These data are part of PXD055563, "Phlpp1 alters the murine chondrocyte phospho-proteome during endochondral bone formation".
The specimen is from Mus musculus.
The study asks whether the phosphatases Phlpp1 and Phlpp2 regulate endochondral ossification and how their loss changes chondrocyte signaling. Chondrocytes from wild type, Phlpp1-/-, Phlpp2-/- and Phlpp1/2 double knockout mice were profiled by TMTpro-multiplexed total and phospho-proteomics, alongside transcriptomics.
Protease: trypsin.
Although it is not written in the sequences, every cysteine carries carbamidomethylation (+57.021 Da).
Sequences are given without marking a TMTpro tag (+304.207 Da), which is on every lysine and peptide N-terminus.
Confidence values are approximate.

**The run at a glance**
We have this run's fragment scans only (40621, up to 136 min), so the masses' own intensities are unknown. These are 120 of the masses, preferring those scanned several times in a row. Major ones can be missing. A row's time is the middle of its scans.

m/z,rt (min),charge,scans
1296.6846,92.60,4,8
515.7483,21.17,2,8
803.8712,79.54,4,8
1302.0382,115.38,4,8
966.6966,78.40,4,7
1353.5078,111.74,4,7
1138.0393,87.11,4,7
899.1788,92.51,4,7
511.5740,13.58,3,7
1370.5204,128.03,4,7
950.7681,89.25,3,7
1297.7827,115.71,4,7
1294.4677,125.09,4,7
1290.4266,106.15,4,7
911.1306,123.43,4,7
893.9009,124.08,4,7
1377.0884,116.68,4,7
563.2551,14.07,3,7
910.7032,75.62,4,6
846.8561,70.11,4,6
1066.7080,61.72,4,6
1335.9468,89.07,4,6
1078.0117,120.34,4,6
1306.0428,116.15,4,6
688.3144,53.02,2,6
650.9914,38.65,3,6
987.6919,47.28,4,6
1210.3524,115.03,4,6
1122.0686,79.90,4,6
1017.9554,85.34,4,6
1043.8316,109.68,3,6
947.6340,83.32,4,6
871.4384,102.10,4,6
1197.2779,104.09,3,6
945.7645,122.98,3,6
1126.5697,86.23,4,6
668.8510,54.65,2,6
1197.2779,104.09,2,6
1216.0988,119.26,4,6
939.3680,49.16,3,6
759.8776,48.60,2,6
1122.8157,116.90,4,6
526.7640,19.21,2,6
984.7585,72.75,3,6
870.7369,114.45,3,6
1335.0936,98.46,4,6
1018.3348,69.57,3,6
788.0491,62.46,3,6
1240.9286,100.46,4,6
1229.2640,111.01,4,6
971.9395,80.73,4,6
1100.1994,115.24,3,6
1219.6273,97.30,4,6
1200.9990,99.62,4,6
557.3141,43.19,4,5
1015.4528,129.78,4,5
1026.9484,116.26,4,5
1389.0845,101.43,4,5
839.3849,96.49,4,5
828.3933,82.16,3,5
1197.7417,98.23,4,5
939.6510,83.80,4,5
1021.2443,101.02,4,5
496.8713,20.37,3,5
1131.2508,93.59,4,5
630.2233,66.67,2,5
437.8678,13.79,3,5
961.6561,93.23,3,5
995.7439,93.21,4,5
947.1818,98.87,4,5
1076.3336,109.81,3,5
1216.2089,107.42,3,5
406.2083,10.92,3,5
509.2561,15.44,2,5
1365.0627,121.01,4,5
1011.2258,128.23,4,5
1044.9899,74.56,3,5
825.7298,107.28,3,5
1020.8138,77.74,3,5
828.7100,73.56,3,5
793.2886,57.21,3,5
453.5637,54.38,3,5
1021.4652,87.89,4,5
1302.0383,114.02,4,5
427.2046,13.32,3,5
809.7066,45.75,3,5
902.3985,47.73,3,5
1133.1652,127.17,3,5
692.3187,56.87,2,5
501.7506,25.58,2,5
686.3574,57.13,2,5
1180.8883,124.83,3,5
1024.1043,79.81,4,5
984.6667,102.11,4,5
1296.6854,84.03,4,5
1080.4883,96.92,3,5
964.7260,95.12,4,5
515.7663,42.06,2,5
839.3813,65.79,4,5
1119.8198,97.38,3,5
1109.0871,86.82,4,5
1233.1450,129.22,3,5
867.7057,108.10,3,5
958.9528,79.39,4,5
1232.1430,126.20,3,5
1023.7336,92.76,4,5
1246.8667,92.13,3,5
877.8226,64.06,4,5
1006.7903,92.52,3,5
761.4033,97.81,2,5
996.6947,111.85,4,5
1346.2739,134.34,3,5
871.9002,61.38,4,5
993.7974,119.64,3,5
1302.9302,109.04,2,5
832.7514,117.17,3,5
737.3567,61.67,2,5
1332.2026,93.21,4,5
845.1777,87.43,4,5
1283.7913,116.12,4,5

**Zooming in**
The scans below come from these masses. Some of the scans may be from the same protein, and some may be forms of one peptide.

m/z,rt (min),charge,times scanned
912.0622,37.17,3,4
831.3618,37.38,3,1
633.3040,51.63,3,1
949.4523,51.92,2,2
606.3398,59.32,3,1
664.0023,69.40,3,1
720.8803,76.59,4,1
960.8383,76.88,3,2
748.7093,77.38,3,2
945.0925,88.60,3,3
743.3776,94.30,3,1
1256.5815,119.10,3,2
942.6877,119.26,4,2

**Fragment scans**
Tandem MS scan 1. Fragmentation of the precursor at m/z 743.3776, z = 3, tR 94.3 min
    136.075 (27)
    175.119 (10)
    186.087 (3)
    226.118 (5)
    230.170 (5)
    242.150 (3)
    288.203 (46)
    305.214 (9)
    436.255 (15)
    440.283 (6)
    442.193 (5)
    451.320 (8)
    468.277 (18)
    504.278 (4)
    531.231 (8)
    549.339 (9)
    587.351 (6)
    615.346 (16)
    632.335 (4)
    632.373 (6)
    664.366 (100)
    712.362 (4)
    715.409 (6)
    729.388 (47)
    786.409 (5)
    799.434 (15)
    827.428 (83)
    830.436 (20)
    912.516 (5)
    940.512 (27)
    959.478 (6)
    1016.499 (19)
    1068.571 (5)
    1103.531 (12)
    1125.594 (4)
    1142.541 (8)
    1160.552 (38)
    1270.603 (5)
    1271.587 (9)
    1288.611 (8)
Annotation:
- y(1) +R, 175.119
- y(2) +I, 288.203
- y(4) +TD, 504.278
- y(5) +Q, 632.335
- y(6) +P, 729.388
- y(7) +T, 830.436
- y(8) +E, 959.478
- y(9) +G, 1016.499
- y(10) +S, 1103.531
- y(11) +G, 1160.552
- y(12) +Q, 1288.611
- b(1) +M, 436.255
- b(2) +L, 549.339
- b(3) +D, 664.366
- b(4) +Y, 827.428
- b(5) +L, 940.512
- b(6) +Q, 1068.571
- b(7) +G, 1125.594
- y(6)-NH3, 712.362
- y(11)-H2O, 1142.541
- y(12)-H2O, 1270.603
- y(12)-NH3, 1271.587
- a(4), 799.434
- a(5), 912.516
- int. QG, 186.087
- int. PQ, 226.118
- int. LQ, 242.150
- int. PQTD, 442.193
- imm. Y, 136.075
- intact tag, 305.214
Ranking:
1. MLDYLQGSGETPQTDIR (confident)
From: Neutral alpha-glucosidase AB (Ganab, Q8BHN3)

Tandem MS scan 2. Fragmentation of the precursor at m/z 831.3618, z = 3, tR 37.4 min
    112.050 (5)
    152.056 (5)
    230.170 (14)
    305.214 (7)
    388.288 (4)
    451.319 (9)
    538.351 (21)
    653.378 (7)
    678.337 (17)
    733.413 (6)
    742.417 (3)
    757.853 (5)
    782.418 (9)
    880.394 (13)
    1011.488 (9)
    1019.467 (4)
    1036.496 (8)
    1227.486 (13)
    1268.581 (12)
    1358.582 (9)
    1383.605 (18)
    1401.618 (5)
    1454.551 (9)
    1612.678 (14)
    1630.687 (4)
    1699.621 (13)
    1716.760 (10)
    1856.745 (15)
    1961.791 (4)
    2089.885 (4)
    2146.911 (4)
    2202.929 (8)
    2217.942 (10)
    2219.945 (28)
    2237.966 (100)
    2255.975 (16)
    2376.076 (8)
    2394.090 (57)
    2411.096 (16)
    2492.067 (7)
Annotation:
- y(1) +K, 451.319
- y(2) +S, 538.351
- y(3) +D, 653.378
- y(4) +E, 782.418
- y(6) +ND, 1011.488
- y(10), 1612.678
- b(4), 678.337
- b(6) +SD, 880.394
- b(7) +R, 1036.496
- y(10)-H3PO4^2, 757.853
- y(12)-H3PO4, 1716.760
- b(7)-NH3, 1019.467
- b(9)-H3PO4, 1268.581
- b(10)-H3PO4, 1383.605
- b(14)-H3PO4, 1856.745
- parent, 2492.067
- intact tag, 305.214
Ranking:
1. GSNDSDRYS[+79.9663]DNDEDSK (confident)
From: Lamina-associated polypeptide 2, isoforms beta/delta/epsilon/gamma (Tmpo, Q61029)

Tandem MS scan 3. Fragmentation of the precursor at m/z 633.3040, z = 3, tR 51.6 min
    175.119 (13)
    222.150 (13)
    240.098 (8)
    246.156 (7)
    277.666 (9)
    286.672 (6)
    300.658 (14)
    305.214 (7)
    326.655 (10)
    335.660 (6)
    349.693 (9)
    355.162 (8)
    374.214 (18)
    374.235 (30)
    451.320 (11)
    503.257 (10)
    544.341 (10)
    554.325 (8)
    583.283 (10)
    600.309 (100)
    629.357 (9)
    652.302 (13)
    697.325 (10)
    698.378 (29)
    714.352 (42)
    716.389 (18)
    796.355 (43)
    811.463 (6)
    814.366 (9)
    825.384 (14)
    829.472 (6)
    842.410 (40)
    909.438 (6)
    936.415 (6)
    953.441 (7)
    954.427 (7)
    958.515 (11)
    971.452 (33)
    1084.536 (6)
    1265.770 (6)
Annotation:
- y(1) +R, 175.119
- y(2) +A, 246.156
- y(3) +Q, 374.214
- y(4) +E, 503.257
- y(5) +P, 600.309
- y(5)^2, 300.658
- y(6) +N, 714.352
- y(7) +Q, 842.410
- y(8) +E, 971.452
- y(9) +L, 1084.536
- b(5), 814.366
- y(5)-NH3, 583.283
- y(6)-NH3, 697.325
- y(7)-NH3, 825.384
- y(8)-H2O, 953.441
- y(8)-NH3, 954.427
- b(3)-H2O, 652.302
- b(4)-H3PO4, 629.357
- b(5)-H3PO4, 716.389
- b(5)-H2O, 796.355
- b(6)-H3PO4, 829.472
- b(6)-H2O, 909.438
- b(7)-H3PO4, 958.515
- int. PEQ, 355.162
- intact tag, 305.214
Ranking:
1. S[+79.9663]PTGSLEQNPEQAR (confident)
From: Rearranged L-myc fusion sequence (Rlf, A2A7F4)

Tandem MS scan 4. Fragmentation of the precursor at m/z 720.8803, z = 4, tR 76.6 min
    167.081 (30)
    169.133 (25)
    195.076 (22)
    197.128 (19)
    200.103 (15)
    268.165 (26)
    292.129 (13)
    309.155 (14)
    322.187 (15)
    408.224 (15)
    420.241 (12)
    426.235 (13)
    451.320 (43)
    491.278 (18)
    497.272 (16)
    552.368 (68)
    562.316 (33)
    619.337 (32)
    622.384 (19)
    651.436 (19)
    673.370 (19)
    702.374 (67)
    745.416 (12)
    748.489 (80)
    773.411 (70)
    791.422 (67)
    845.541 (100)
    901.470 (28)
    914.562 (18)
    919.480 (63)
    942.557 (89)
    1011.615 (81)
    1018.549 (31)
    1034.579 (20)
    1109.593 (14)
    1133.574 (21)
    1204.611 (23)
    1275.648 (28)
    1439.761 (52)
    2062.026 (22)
Annotation:
- y(1) +K, 451.320
- y(2) +T, 552.368
- y(3) +V, 651.436
- y(4) +P, 748.489
- y(5) +P, 845.541
- y(7) +PS[+79.9663], 1109.593
- b(1) +D, 420.241
- b(2) +A, 491.278
- b(3) +A, 562.316
- b(4) +G, 619.337
- b(6) +TA, 791.422
- b(7) +Q, 919.480
- b(8) +V, 1018.549
- b(9) +D, 1133.574
- b(10) +A, 1204.611
- b(11) +A, 1275.648
- y(6)-H3PO4, 914.562
- y(7)-H3PO4, 1011.615
- b(5)-H2O, 702.374
- b(6)-H2O, 773.411
- b(7)-H2O, 901.470
- int. PV-CO, 169.133
- int. PV, 197.128
- int. AQ, 200.103
- int. APV, 268.165
- int. PVASA, 426.235
- int. PVASAA, 497.272
Ranking:
1. DAAGTAQVDAAPVASAAPS[+79.9663]PPVTK (confident)
From: Tubulin-specific chaperone C (Tbcc, A0A0R4J0M1)

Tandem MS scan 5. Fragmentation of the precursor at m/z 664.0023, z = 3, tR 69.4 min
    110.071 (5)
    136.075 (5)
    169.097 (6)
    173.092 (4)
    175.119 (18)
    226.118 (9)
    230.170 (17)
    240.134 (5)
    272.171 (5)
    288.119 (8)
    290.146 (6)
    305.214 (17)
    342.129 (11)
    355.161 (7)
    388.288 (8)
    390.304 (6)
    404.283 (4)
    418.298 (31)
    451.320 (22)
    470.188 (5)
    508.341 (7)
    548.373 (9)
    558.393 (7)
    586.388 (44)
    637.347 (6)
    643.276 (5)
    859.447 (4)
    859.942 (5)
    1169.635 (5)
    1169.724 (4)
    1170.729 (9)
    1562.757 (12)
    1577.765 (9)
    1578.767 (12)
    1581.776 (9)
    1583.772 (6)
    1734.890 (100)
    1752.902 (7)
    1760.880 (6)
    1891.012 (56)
Annotation:
- y(1) +R, 175.119
- y(2) +D, 290.146
- b(10)-H3PO4^2, 859.447
- intact tag, 305.214
- b(10)-H3PO4^2+i, 859.942
Ranking:
1. NS[+79.9663]ATFKSFEDR (unlikely)
2. NSATFKS[+79.9663]FEDR (unlikely)
3. NSAT[+79.9663]FKSFEDR (unlikely)
Too few site-determining ions to place the modification firmly.
From: Tumor protein D54 (Tpd52l2, Q9CYZ2), if the peptide is right

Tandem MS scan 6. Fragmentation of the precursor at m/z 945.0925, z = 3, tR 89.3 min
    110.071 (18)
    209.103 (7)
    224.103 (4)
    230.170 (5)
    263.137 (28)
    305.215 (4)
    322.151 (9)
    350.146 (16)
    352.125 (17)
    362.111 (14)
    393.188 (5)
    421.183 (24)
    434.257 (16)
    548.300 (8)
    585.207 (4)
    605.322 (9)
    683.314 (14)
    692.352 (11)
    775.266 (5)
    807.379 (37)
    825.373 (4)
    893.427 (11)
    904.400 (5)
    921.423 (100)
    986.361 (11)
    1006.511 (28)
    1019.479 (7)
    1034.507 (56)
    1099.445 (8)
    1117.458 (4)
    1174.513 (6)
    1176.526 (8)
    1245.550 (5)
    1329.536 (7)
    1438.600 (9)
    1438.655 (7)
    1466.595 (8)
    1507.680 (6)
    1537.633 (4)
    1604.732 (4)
Annotation:
- y(2) +PF, 263.137
- y(6), 683.314
- y(14), 1438.655
- b(1) +E, 434.257
- b(2) +N, 548.300
- b(3) +G, 605.322
- b(4) +S, 692.352
- b(5) +D, 807.379
- b(6) +N, 921.423
- b(7) +L, 1034.507
- y(15)-H3PO4, 1507.680
- y(16)-H3PO4, 1604.732
- b(6)-NH3, 904.400
- a(6), 893.427
- a(7), 1006.511
- int. HA, 209.103
- int. PDH, 350.146
- int. PPS[+79.9663], 362.111
- int. PDHA, 421.183
- imm. H, 110.071
- intact tag, 305.215
Ranking:
1. ENGSDNLPPS[+79.9663]PGSGDQTLPDHAPF (probable)
From: Tumor protein D54 (Tpd52l2, Q9CYZ2)

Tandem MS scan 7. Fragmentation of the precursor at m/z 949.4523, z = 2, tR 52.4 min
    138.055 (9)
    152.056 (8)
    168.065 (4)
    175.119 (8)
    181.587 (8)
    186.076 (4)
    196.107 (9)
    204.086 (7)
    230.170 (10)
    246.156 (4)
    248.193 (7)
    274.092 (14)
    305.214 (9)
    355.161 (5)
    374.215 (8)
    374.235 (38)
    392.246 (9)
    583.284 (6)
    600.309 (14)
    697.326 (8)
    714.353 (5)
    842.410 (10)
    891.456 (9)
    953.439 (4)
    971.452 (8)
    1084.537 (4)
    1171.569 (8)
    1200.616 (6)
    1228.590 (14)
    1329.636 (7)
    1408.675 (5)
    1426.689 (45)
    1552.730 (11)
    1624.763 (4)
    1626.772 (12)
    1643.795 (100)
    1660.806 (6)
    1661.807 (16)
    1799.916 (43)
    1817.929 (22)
The same neutral mass as scan 3, in a different charge state. The peaks in common include that scan's y(1), y(2), y(3), y(5), y(6), y(7), y(8) and y(9).
Annotation:
- y(1) +R, 175.119
- y(2) +A, 246.156
- y(3) +Q, 374.215
- y(5) +PE, 600.309
- y(6) +N, 714.353
- y(7) +Q, 842.410
- y(8) +E, 971.452
- y(9) +L, 1084.537
- y(10) +S, 1171.569
- y(11) +G, 1228.590
- y(12) +T, 1329.636
- y(13) +P, 1426.689
- y(5)-NH3, 583.284
- y(6)-NH3, 697.326
- y(8)-H2O, 953.439
- y(13)-H2O, 1408.675
- b(9)-H3PO4, 1200.616
- int. PEQ, 355.161
- intact tag, 305.214
Ranking:
1. S[+79.9663]PTGSLEQNPEQAR (confident)
From: Rearranged L-myc fusion sequence (Rlf, A2A7F4)

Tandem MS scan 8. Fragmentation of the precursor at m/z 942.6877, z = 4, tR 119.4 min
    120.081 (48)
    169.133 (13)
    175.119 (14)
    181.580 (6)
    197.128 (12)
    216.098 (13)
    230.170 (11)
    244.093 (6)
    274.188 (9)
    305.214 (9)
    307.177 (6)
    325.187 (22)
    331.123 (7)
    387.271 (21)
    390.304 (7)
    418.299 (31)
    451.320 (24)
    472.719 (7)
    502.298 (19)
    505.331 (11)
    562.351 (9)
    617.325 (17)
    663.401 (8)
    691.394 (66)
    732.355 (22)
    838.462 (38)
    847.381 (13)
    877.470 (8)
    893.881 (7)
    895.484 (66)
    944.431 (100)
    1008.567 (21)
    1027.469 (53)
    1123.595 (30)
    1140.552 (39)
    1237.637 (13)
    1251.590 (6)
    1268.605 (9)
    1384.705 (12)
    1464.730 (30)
Annotation:
- y(1) +R, 175.119
- y(2) +V, 274.188
- y(3) +I, 387.271
- y(4) +D, 502.298
- y(5) +D, 617.325
- y(6) +D, 732.355
- y(7) +D, 847.381
- y(8) +P, 944.431
- y(8)^2, 472.719
- b(1) +I, 418.299
- b(2) +S, 505.331
- b(3) +G, 562.351
- b(4) +E, 691.394
- b(5) +F, 838.462
- b(6) +G, 895.484
- b(7) +L, 1008.567
- b(8) +D, 1123.595
- b(9) +N, 1237.637
- b(10) +F, 1384.705
- y(10)-H3PO4, 1140.552
- y(11)-H3PO4, 1268.605
- y(13)-H3PO4, 1464.730
- b(6)-H2O, 877.470
- a(1), 390.304
- a(4), 663.401
- int. PV-CO, 169.133
- int. PV, 197.128
- int. SQ, 216.098
- int. NE, 244.093
- int. PVQ, 325.187
- int. DSQ, 331.123
- imm. F, 120.081
- intact tag, 305.214
Ranking:
1. ISGEFGLDNFDSQFTNEPVQLT[+79.9663]PDDDDIVR (confident)
From: Protein kinase C iota type (Prkci, Q62074)

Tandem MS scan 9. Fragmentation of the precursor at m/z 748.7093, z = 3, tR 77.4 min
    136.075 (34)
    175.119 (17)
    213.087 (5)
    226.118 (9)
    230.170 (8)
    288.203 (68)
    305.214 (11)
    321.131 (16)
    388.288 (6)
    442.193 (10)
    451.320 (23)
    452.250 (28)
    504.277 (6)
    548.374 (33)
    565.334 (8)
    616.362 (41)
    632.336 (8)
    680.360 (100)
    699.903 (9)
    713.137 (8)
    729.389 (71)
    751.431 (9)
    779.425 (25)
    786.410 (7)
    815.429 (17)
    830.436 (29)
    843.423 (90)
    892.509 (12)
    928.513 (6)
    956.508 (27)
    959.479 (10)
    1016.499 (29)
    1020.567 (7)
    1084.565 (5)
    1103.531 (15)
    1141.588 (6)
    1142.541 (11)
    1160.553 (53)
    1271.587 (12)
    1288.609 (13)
Against scan 1, this peptide measures about 16.00 Da heavier. The peaks in common include that scan's y(5), y(6), y(7), y(8), y(9), y(10), y(11) and y(12). Shifted by that mass: scan 1's b(1) to 452.250, b(2) to 565.334, b(3) to 680.360, b(4) to 843.423, b(5) to 956.508.
Annotation:
- y(1) +R, 175.119
- y(2) +I, 288.203
- y(4) +TD, 504.277
- y(5) +Q, 632.336
- y(6) +P, 729.389
- y(7) +T, 830.436
- y(8) +E, 959.479
- y(9) +G, 1016.499
- y(10) +S, 1103.531
- y(11) +G, 1160.553
- y(12) +Q, 1288.609
- b(1) +M[+15.9949], 452.250
- b(2) +L, 565.334
- b(3) +D, 680.360
- b(4) +Y, 843.423
- b(5) +L, 956.508
- b(6) +Q, 1084.565
- b(7) +G, 1141.588
- y(11)-H2O, 1142.541
- y(12)-NH3, 1271.587
- b(3)-CH4SO, 616.362
- b(4)-CH4SO, 779.425
- b(5)-CH4SO, 892.509
- b(6)-CH4SO, 1020.567
- a(4), 815.429
- a(5), 928.513
- int. PQ, 226.118
- int. PQTD, 442.193
- imm. Y, 136.075
- intact tag, 305.214
Ranking:
1. M[+15.9949]LDYLQGSGETPQTDIR (confident)
From: Neutral alpha-glucosidase AB (Ganab, Q8BHN3)

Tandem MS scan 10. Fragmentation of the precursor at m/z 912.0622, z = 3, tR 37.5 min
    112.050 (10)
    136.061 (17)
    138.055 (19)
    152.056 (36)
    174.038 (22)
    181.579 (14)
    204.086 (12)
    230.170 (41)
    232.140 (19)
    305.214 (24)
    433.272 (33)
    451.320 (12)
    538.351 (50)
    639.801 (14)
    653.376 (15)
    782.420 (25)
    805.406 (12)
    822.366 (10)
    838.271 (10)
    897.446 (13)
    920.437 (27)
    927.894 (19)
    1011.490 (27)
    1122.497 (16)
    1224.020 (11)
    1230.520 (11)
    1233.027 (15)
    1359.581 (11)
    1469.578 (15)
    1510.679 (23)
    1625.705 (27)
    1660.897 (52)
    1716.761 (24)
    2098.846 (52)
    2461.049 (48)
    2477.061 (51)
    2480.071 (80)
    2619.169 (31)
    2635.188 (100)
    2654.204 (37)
Compared with scan 2, the neutral mass is about 242.10 Da heavier. Recurring here: scan 2's y(1), y(2), y(3), y(4) and y(6). Shifted by that mass: that scan's b(4) to 920.437 (b(6) here), b(6) to 1122.497 (b(8) here).
Annotation:
- y(1) +K, 451.320
- y(2) +S, 538.351
- y(3) +D, 653.376
- y(4) +E, 782.420
- y(5) +D, 897.446
- y(6) +N, 1011.490
- b(1) +Q, 433.272
- b(5), 805.406
- b(6) +D, 920.437
- b(8) +SD, 1122.497
- b(9)^2 +R, 639.801
- y(12)-H3PO4, 1716.761
- b(11)-H3PO4, 1510.679
- b(12)-H3PO4, 1625.705
- b(14)-H3PO4^2, 927.894
- b(16)-H3PO4, 2098.846
- intact tag, 305.214
Ranking:
1. QNGSNDSDRYS[+79.9663]DNDEDSK (confident)
From: Lamina-associated polypeptide 2, isoforms beta/delta/epsilon/gamma (Tmpo, Q61029)

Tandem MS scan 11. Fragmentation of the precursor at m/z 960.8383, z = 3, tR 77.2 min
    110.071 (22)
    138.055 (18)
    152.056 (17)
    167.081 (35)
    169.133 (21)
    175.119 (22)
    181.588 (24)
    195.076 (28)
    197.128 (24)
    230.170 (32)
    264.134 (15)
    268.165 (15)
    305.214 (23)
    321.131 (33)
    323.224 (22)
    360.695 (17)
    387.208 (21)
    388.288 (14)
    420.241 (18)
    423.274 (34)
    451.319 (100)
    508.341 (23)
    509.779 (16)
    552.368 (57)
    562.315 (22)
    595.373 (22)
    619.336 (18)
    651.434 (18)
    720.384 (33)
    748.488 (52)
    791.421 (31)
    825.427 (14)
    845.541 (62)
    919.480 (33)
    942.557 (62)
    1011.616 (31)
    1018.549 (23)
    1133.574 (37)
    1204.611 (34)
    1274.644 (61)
Same neutral mass as scan 4, in a different charge state. Shared peaks include that scan's b(8), b(9), b(10), y(1), y(2), y(3), y(4) and y(5).
Annotation:
- y(1) +K, 451.319
- y(2) +T, 552.368
- y(3) +V, 651.434
- y(4) +P, 748.488
- y(5) +P, 845.541
- y(5)^2, 423.274
- b(1) +D, 420.241
- b(3) +AA, 562.315
- b(4) +G, 619.336
- b(5) +T, 720.384
- b(6) +A, 791.421
- b(7) +Q, 919.480
- b(8) +V, 1018.549
- b(9) +D, 1133.574
- b(10) +A, 1204.611
- y(7)-H3PO4, 1011.616
- int. PV-CO, 169.133
- int. PV, 197.128
- int. APV, 268.165
- intact tag, 305.214
Ranking:
1. DAAGTAQVDAAPVASAAPS[+79.9663]PPVTK (confident)
From: Tubulin-specific chaperone C (Tbcc, A0A0R4J0M1)

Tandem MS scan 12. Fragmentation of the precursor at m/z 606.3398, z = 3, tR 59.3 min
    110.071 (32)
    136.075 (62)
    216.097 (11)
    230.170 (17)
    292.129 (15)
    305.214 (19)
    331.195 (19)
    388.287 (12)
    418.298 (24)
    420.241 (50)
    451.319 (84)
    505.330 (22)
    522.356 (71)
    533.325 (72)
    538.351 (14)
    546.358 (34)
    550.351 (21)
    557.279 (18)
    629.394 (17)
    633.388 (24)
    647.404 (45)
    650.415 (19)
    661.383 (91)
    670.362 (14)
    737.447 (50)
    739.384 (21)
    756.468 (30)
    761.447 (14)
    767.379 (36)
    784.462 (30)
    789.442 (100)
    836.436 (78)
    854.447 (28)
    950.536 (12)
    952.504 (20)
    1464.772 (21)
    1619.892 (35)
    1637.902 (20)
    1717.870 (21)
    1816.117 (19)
Annotation:
- y(1) +K, 451.319
- y(2) +A, 522.356
- y(3) +Q, 650.415
- y(4) +S, 737.447
- b(1) +D, 420.241
- b(2) +L, 533.325
- b(3) +Q, 661.383
- b(4) +Q, 789.442
- b(5) +Y, 952.504
- a(2), 505.330
- a(3), 633.388
- a(4), 761.447
- int. QS, 216.097
- int. QY, 292.129
- imm. Y, 136.075
- intact tag, 305.214
Ranking:
1. DLQQYQSQAK (confident)
From: Vesicle-trafficking protein SEC22b (Sec22b, O08547)

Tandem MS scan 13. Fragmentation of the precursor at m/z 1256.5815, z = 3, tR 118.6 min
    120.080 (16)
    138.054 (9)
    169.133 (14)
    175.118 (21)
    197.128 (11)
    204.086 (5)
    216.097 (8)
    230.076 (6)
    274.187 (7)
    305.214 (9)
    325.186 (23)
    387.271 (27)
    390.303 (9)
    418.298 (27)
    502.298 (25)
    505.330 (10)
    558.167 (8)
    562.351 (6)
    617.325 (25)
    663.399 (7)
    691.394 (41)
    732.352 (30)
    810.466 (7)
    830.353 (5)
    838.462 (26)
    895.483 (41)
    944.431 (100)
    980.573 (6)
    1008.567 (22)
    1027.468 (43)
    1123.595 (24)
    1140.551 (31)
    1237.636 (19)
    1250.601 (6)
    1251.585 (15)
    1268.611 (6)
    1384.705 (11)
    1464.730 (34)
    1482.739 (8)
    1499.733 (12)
The same neutral mass as scan 8, at another charge. Shared peaks include that scan's b(10), y(1), y(2), y(3), y(4), y(5), y(6) and y(8).
Annotation:
- y(1) +R, 175.118
- y(2) +V, 274.187
- y(3) +I, 387.271
- y(4) +D, 502.298
- y(5) +D, 617.325
- y(6) +D, 732.352
- y(8) +PD, 944.431
- b(1) +I, 418.298
- b(2) +S, 505.330
- b(3) +G, 562.351
- b(4) +E, 691.394
- b(5) +F, 838.462
- b(6) +G, 895.483
- b(7) +L, 1008.567
- b(8) +D, 1123.595
- b(9) +N, 1237.636
- b(10) +F, 1384.705
- b(11) +D, 1499.733
- y(7)-NH3, 830.353
- y(10)-H3PO4, 1140.551
- y(11)-H3PO4, 1268.611
- y(13)-H3PO4, 1464.730
- a(1), 390.303
- a(4), 663.399
- a(5), 810.466
- a(7), 980.573
- int. PV-CO, 169.133
- int. PV, 197.128
- int. SQ, 216.097
- int. DN, 230.076
- int. PVQ, 325.186
- int. PDDDD, 558.167
- imm. F, 120.080
- intact tag, 305.214
Ranking:
1. ISGEFGLDNFDSQFTNEPVQLT[+79.9663]PDDDDIVR (confident)
From: Protein kinase C iota type (Prkci, Q62074)

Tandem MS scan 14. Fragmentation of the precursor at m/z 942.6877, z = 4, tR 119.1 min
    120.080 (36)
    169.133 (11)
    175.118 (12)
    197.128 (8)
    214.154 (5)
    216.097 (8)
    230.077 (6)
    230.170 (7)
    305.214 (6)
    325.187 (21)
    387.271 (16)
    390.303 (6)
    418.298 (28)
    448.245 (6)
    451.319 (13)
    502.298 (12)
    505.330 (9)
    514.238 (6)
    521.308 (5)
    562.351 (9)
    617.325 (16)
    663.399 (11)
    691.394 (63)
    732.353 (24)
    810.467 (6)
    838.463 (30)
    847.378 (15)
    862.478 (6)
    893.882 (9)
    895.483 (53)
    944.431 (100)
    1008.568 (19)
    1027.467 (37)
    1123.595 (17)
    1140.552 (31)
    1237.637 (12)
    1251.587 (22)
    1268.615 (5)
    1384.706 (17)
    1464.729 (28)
Same precursor as scan 8 and at about the same time. Recurring here: that scan's b(10), y(1), y(3), y(4), y(5), y(6), y(7) and y(8).
Annotation:
- y(1) +R, 175.118
- y(3) +IV, 387.271
- y(4) +D, 502.298
- y(5) +D, 617.325
- y(6) +D, 732.353
- y(7) +D, 847.378
- y(8) +P, 944.431
- y(17)^2, 1027.467
- b(1) +I, 418.298
- b(2) +S, 505.330
- b(3) +G, 562.351
- b(4) +E, 691.394
- b(5) +F, 838.463
- b(6) +G, 895.483
- b(7) +L, 1008.568
- b(8) +D, 1123.595
- b(9) +N, 1237.637
- b(10) +F, 1384.706
- y(9)-H3PO4^2, 514.238
- y(10)-H3PO4, 1140.552
- y(11)-H3PO4, 1268.615
- y(13)-H3PO4, 1464.729
- a(1), 390.303
- a(4), 663.399
- a(5), 810.467
- int. PV-CO, 169.133
- int. PV, 197.128
- int. SQ, 216.097
- int. DN, 230.077
- int. PVQ, 325.187
- imm. F, 120.080
- intact tag, 305.214
Ranking:
1. ISGEFGLDNFDSQFTNEPVQLT[+79.9663]PDDDDIVR (confident)
From: Protein kinase C iota type (Prkci, Q62074)

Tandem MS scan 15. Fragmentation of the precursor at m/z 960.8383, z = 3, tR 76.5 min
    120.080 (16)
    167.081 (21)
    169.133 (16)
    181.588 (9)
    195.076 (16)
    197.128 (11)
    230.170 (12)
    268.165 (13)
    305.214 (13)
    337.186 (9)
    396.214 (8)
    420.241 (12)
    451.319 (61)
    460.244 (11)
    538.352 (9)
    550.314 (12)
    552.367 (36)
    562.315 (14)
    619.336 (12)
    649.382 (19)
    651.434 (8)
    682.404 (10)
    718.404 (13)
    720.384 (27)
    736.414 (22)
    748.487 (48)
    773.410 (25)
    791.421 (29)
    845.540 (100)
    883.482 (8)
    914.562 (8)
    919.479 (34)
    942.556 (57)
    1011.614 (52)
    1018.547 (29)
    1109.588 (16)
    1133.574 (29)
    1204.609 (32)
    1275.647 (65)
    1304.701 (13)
The same precursor as scan 11. The peaks in common include that scan's b(8), b(9), b(10), y(1), y(2), y(3), y(4) and y(5).
Annotation:
- y(1) +K, 451.319
- y(2) +T, 552.367
- y(3) +V, 651.434
- y(4) +P, 748.487
- y(5) +P, 845.540
- y(7) +PS[+79.9663], 1109.588
- b(1) +D, 420.241
- b(3) +AA, 562.315
- b(4) +G, 619.336
- b(5) +T, 720.384
- b(6) +A, 791.421
- b(7) +Q, 919.479
- b(8) +V, 1018.547
- b(9) +D, 1133.574
- b(10) +A, 1204.609
- b(11) +A, 1275.647
- y(6)-H3PO4, 914.562
- y(7)-H3PO4, 1011.614
- b(6)-H2O, 773.410
- int. PV-CO, 169.133
- int. PV, 197.128
- int. APV, 268.165
- intact tag, 305.214
Ranking:
1. DAAGTAQVDAAPVASAAPS[+79.9663]PPVTK (confident)
From: Tubulin-specific chaperone C (Tbcc, A0A0R4J0M1)

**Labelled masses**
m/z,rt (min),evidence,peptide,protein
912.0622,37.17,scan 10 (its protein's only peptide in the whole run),QNGSNDSDRYS[+79.9663]DNDEDSK,Tmpo (rests on one peptide)
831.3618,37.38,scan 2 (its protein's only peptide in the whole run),GSNDSDRYS[+79.9663]DNDEDSK,Tmpo (rests on one peptide)
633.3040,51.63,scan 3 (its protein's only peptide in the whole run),S[+79.9663]PTGSLEQNPEQAR,Rlf (rests on one peptide)
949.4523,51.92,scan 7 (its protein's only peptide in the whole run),S[+79.9663]PTGSLEQNPEQAR,Rlf (rests on one peptide)
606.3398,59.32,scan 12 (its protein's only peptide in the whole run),DLQQYQSQAK,Sec22b (rests on one peptide)
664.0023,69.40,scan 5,NS[+79.9663]ATFKSFEDR (only a guess),"Tpd52l2, if the peptide is right"
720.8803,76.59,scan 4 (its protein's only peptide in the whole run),DAAGTAQVDAAPVASAAPS[+79.9663]PPVTK,Tbcc (rests on one peptide)
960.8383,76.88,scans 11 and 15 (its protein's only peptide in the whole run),DAAGTAQVDAAPVASAAPS[+79.9663]PPVTK,Tbcc (rests on one peptide)
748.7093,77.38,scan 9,M[+15.9949]LDYLQGSGETPQTDIR,Ganab
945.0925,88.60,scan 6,ENGSDNLPPS[+79.9663]PGSGDQTLPDHAPF,Tpd52l2
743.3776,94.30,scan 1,MLDYLQGSGETPQTDIR,Ganab
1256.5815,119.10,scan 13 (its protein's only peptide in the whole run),ISGEFGLDNFDSQFTNEPVQLT[+79.9663]PDDDDIVR,Prkci (rests on one peptide)
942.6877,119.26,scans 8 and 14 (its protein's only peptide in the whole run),ISGEFGLDNFDSQFTNEPVQLT[+79.9663]PDDDDIVR,Prkci (rests on one peptide)

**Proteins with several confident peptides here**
- Scans 2 and 10: 2 peptides of Lamina-associated polypeptide 2, isoforms beta/delta/epsilon/gamma (Tmpo, Q61029). These scans cover residues 173-190 of its 452 residues.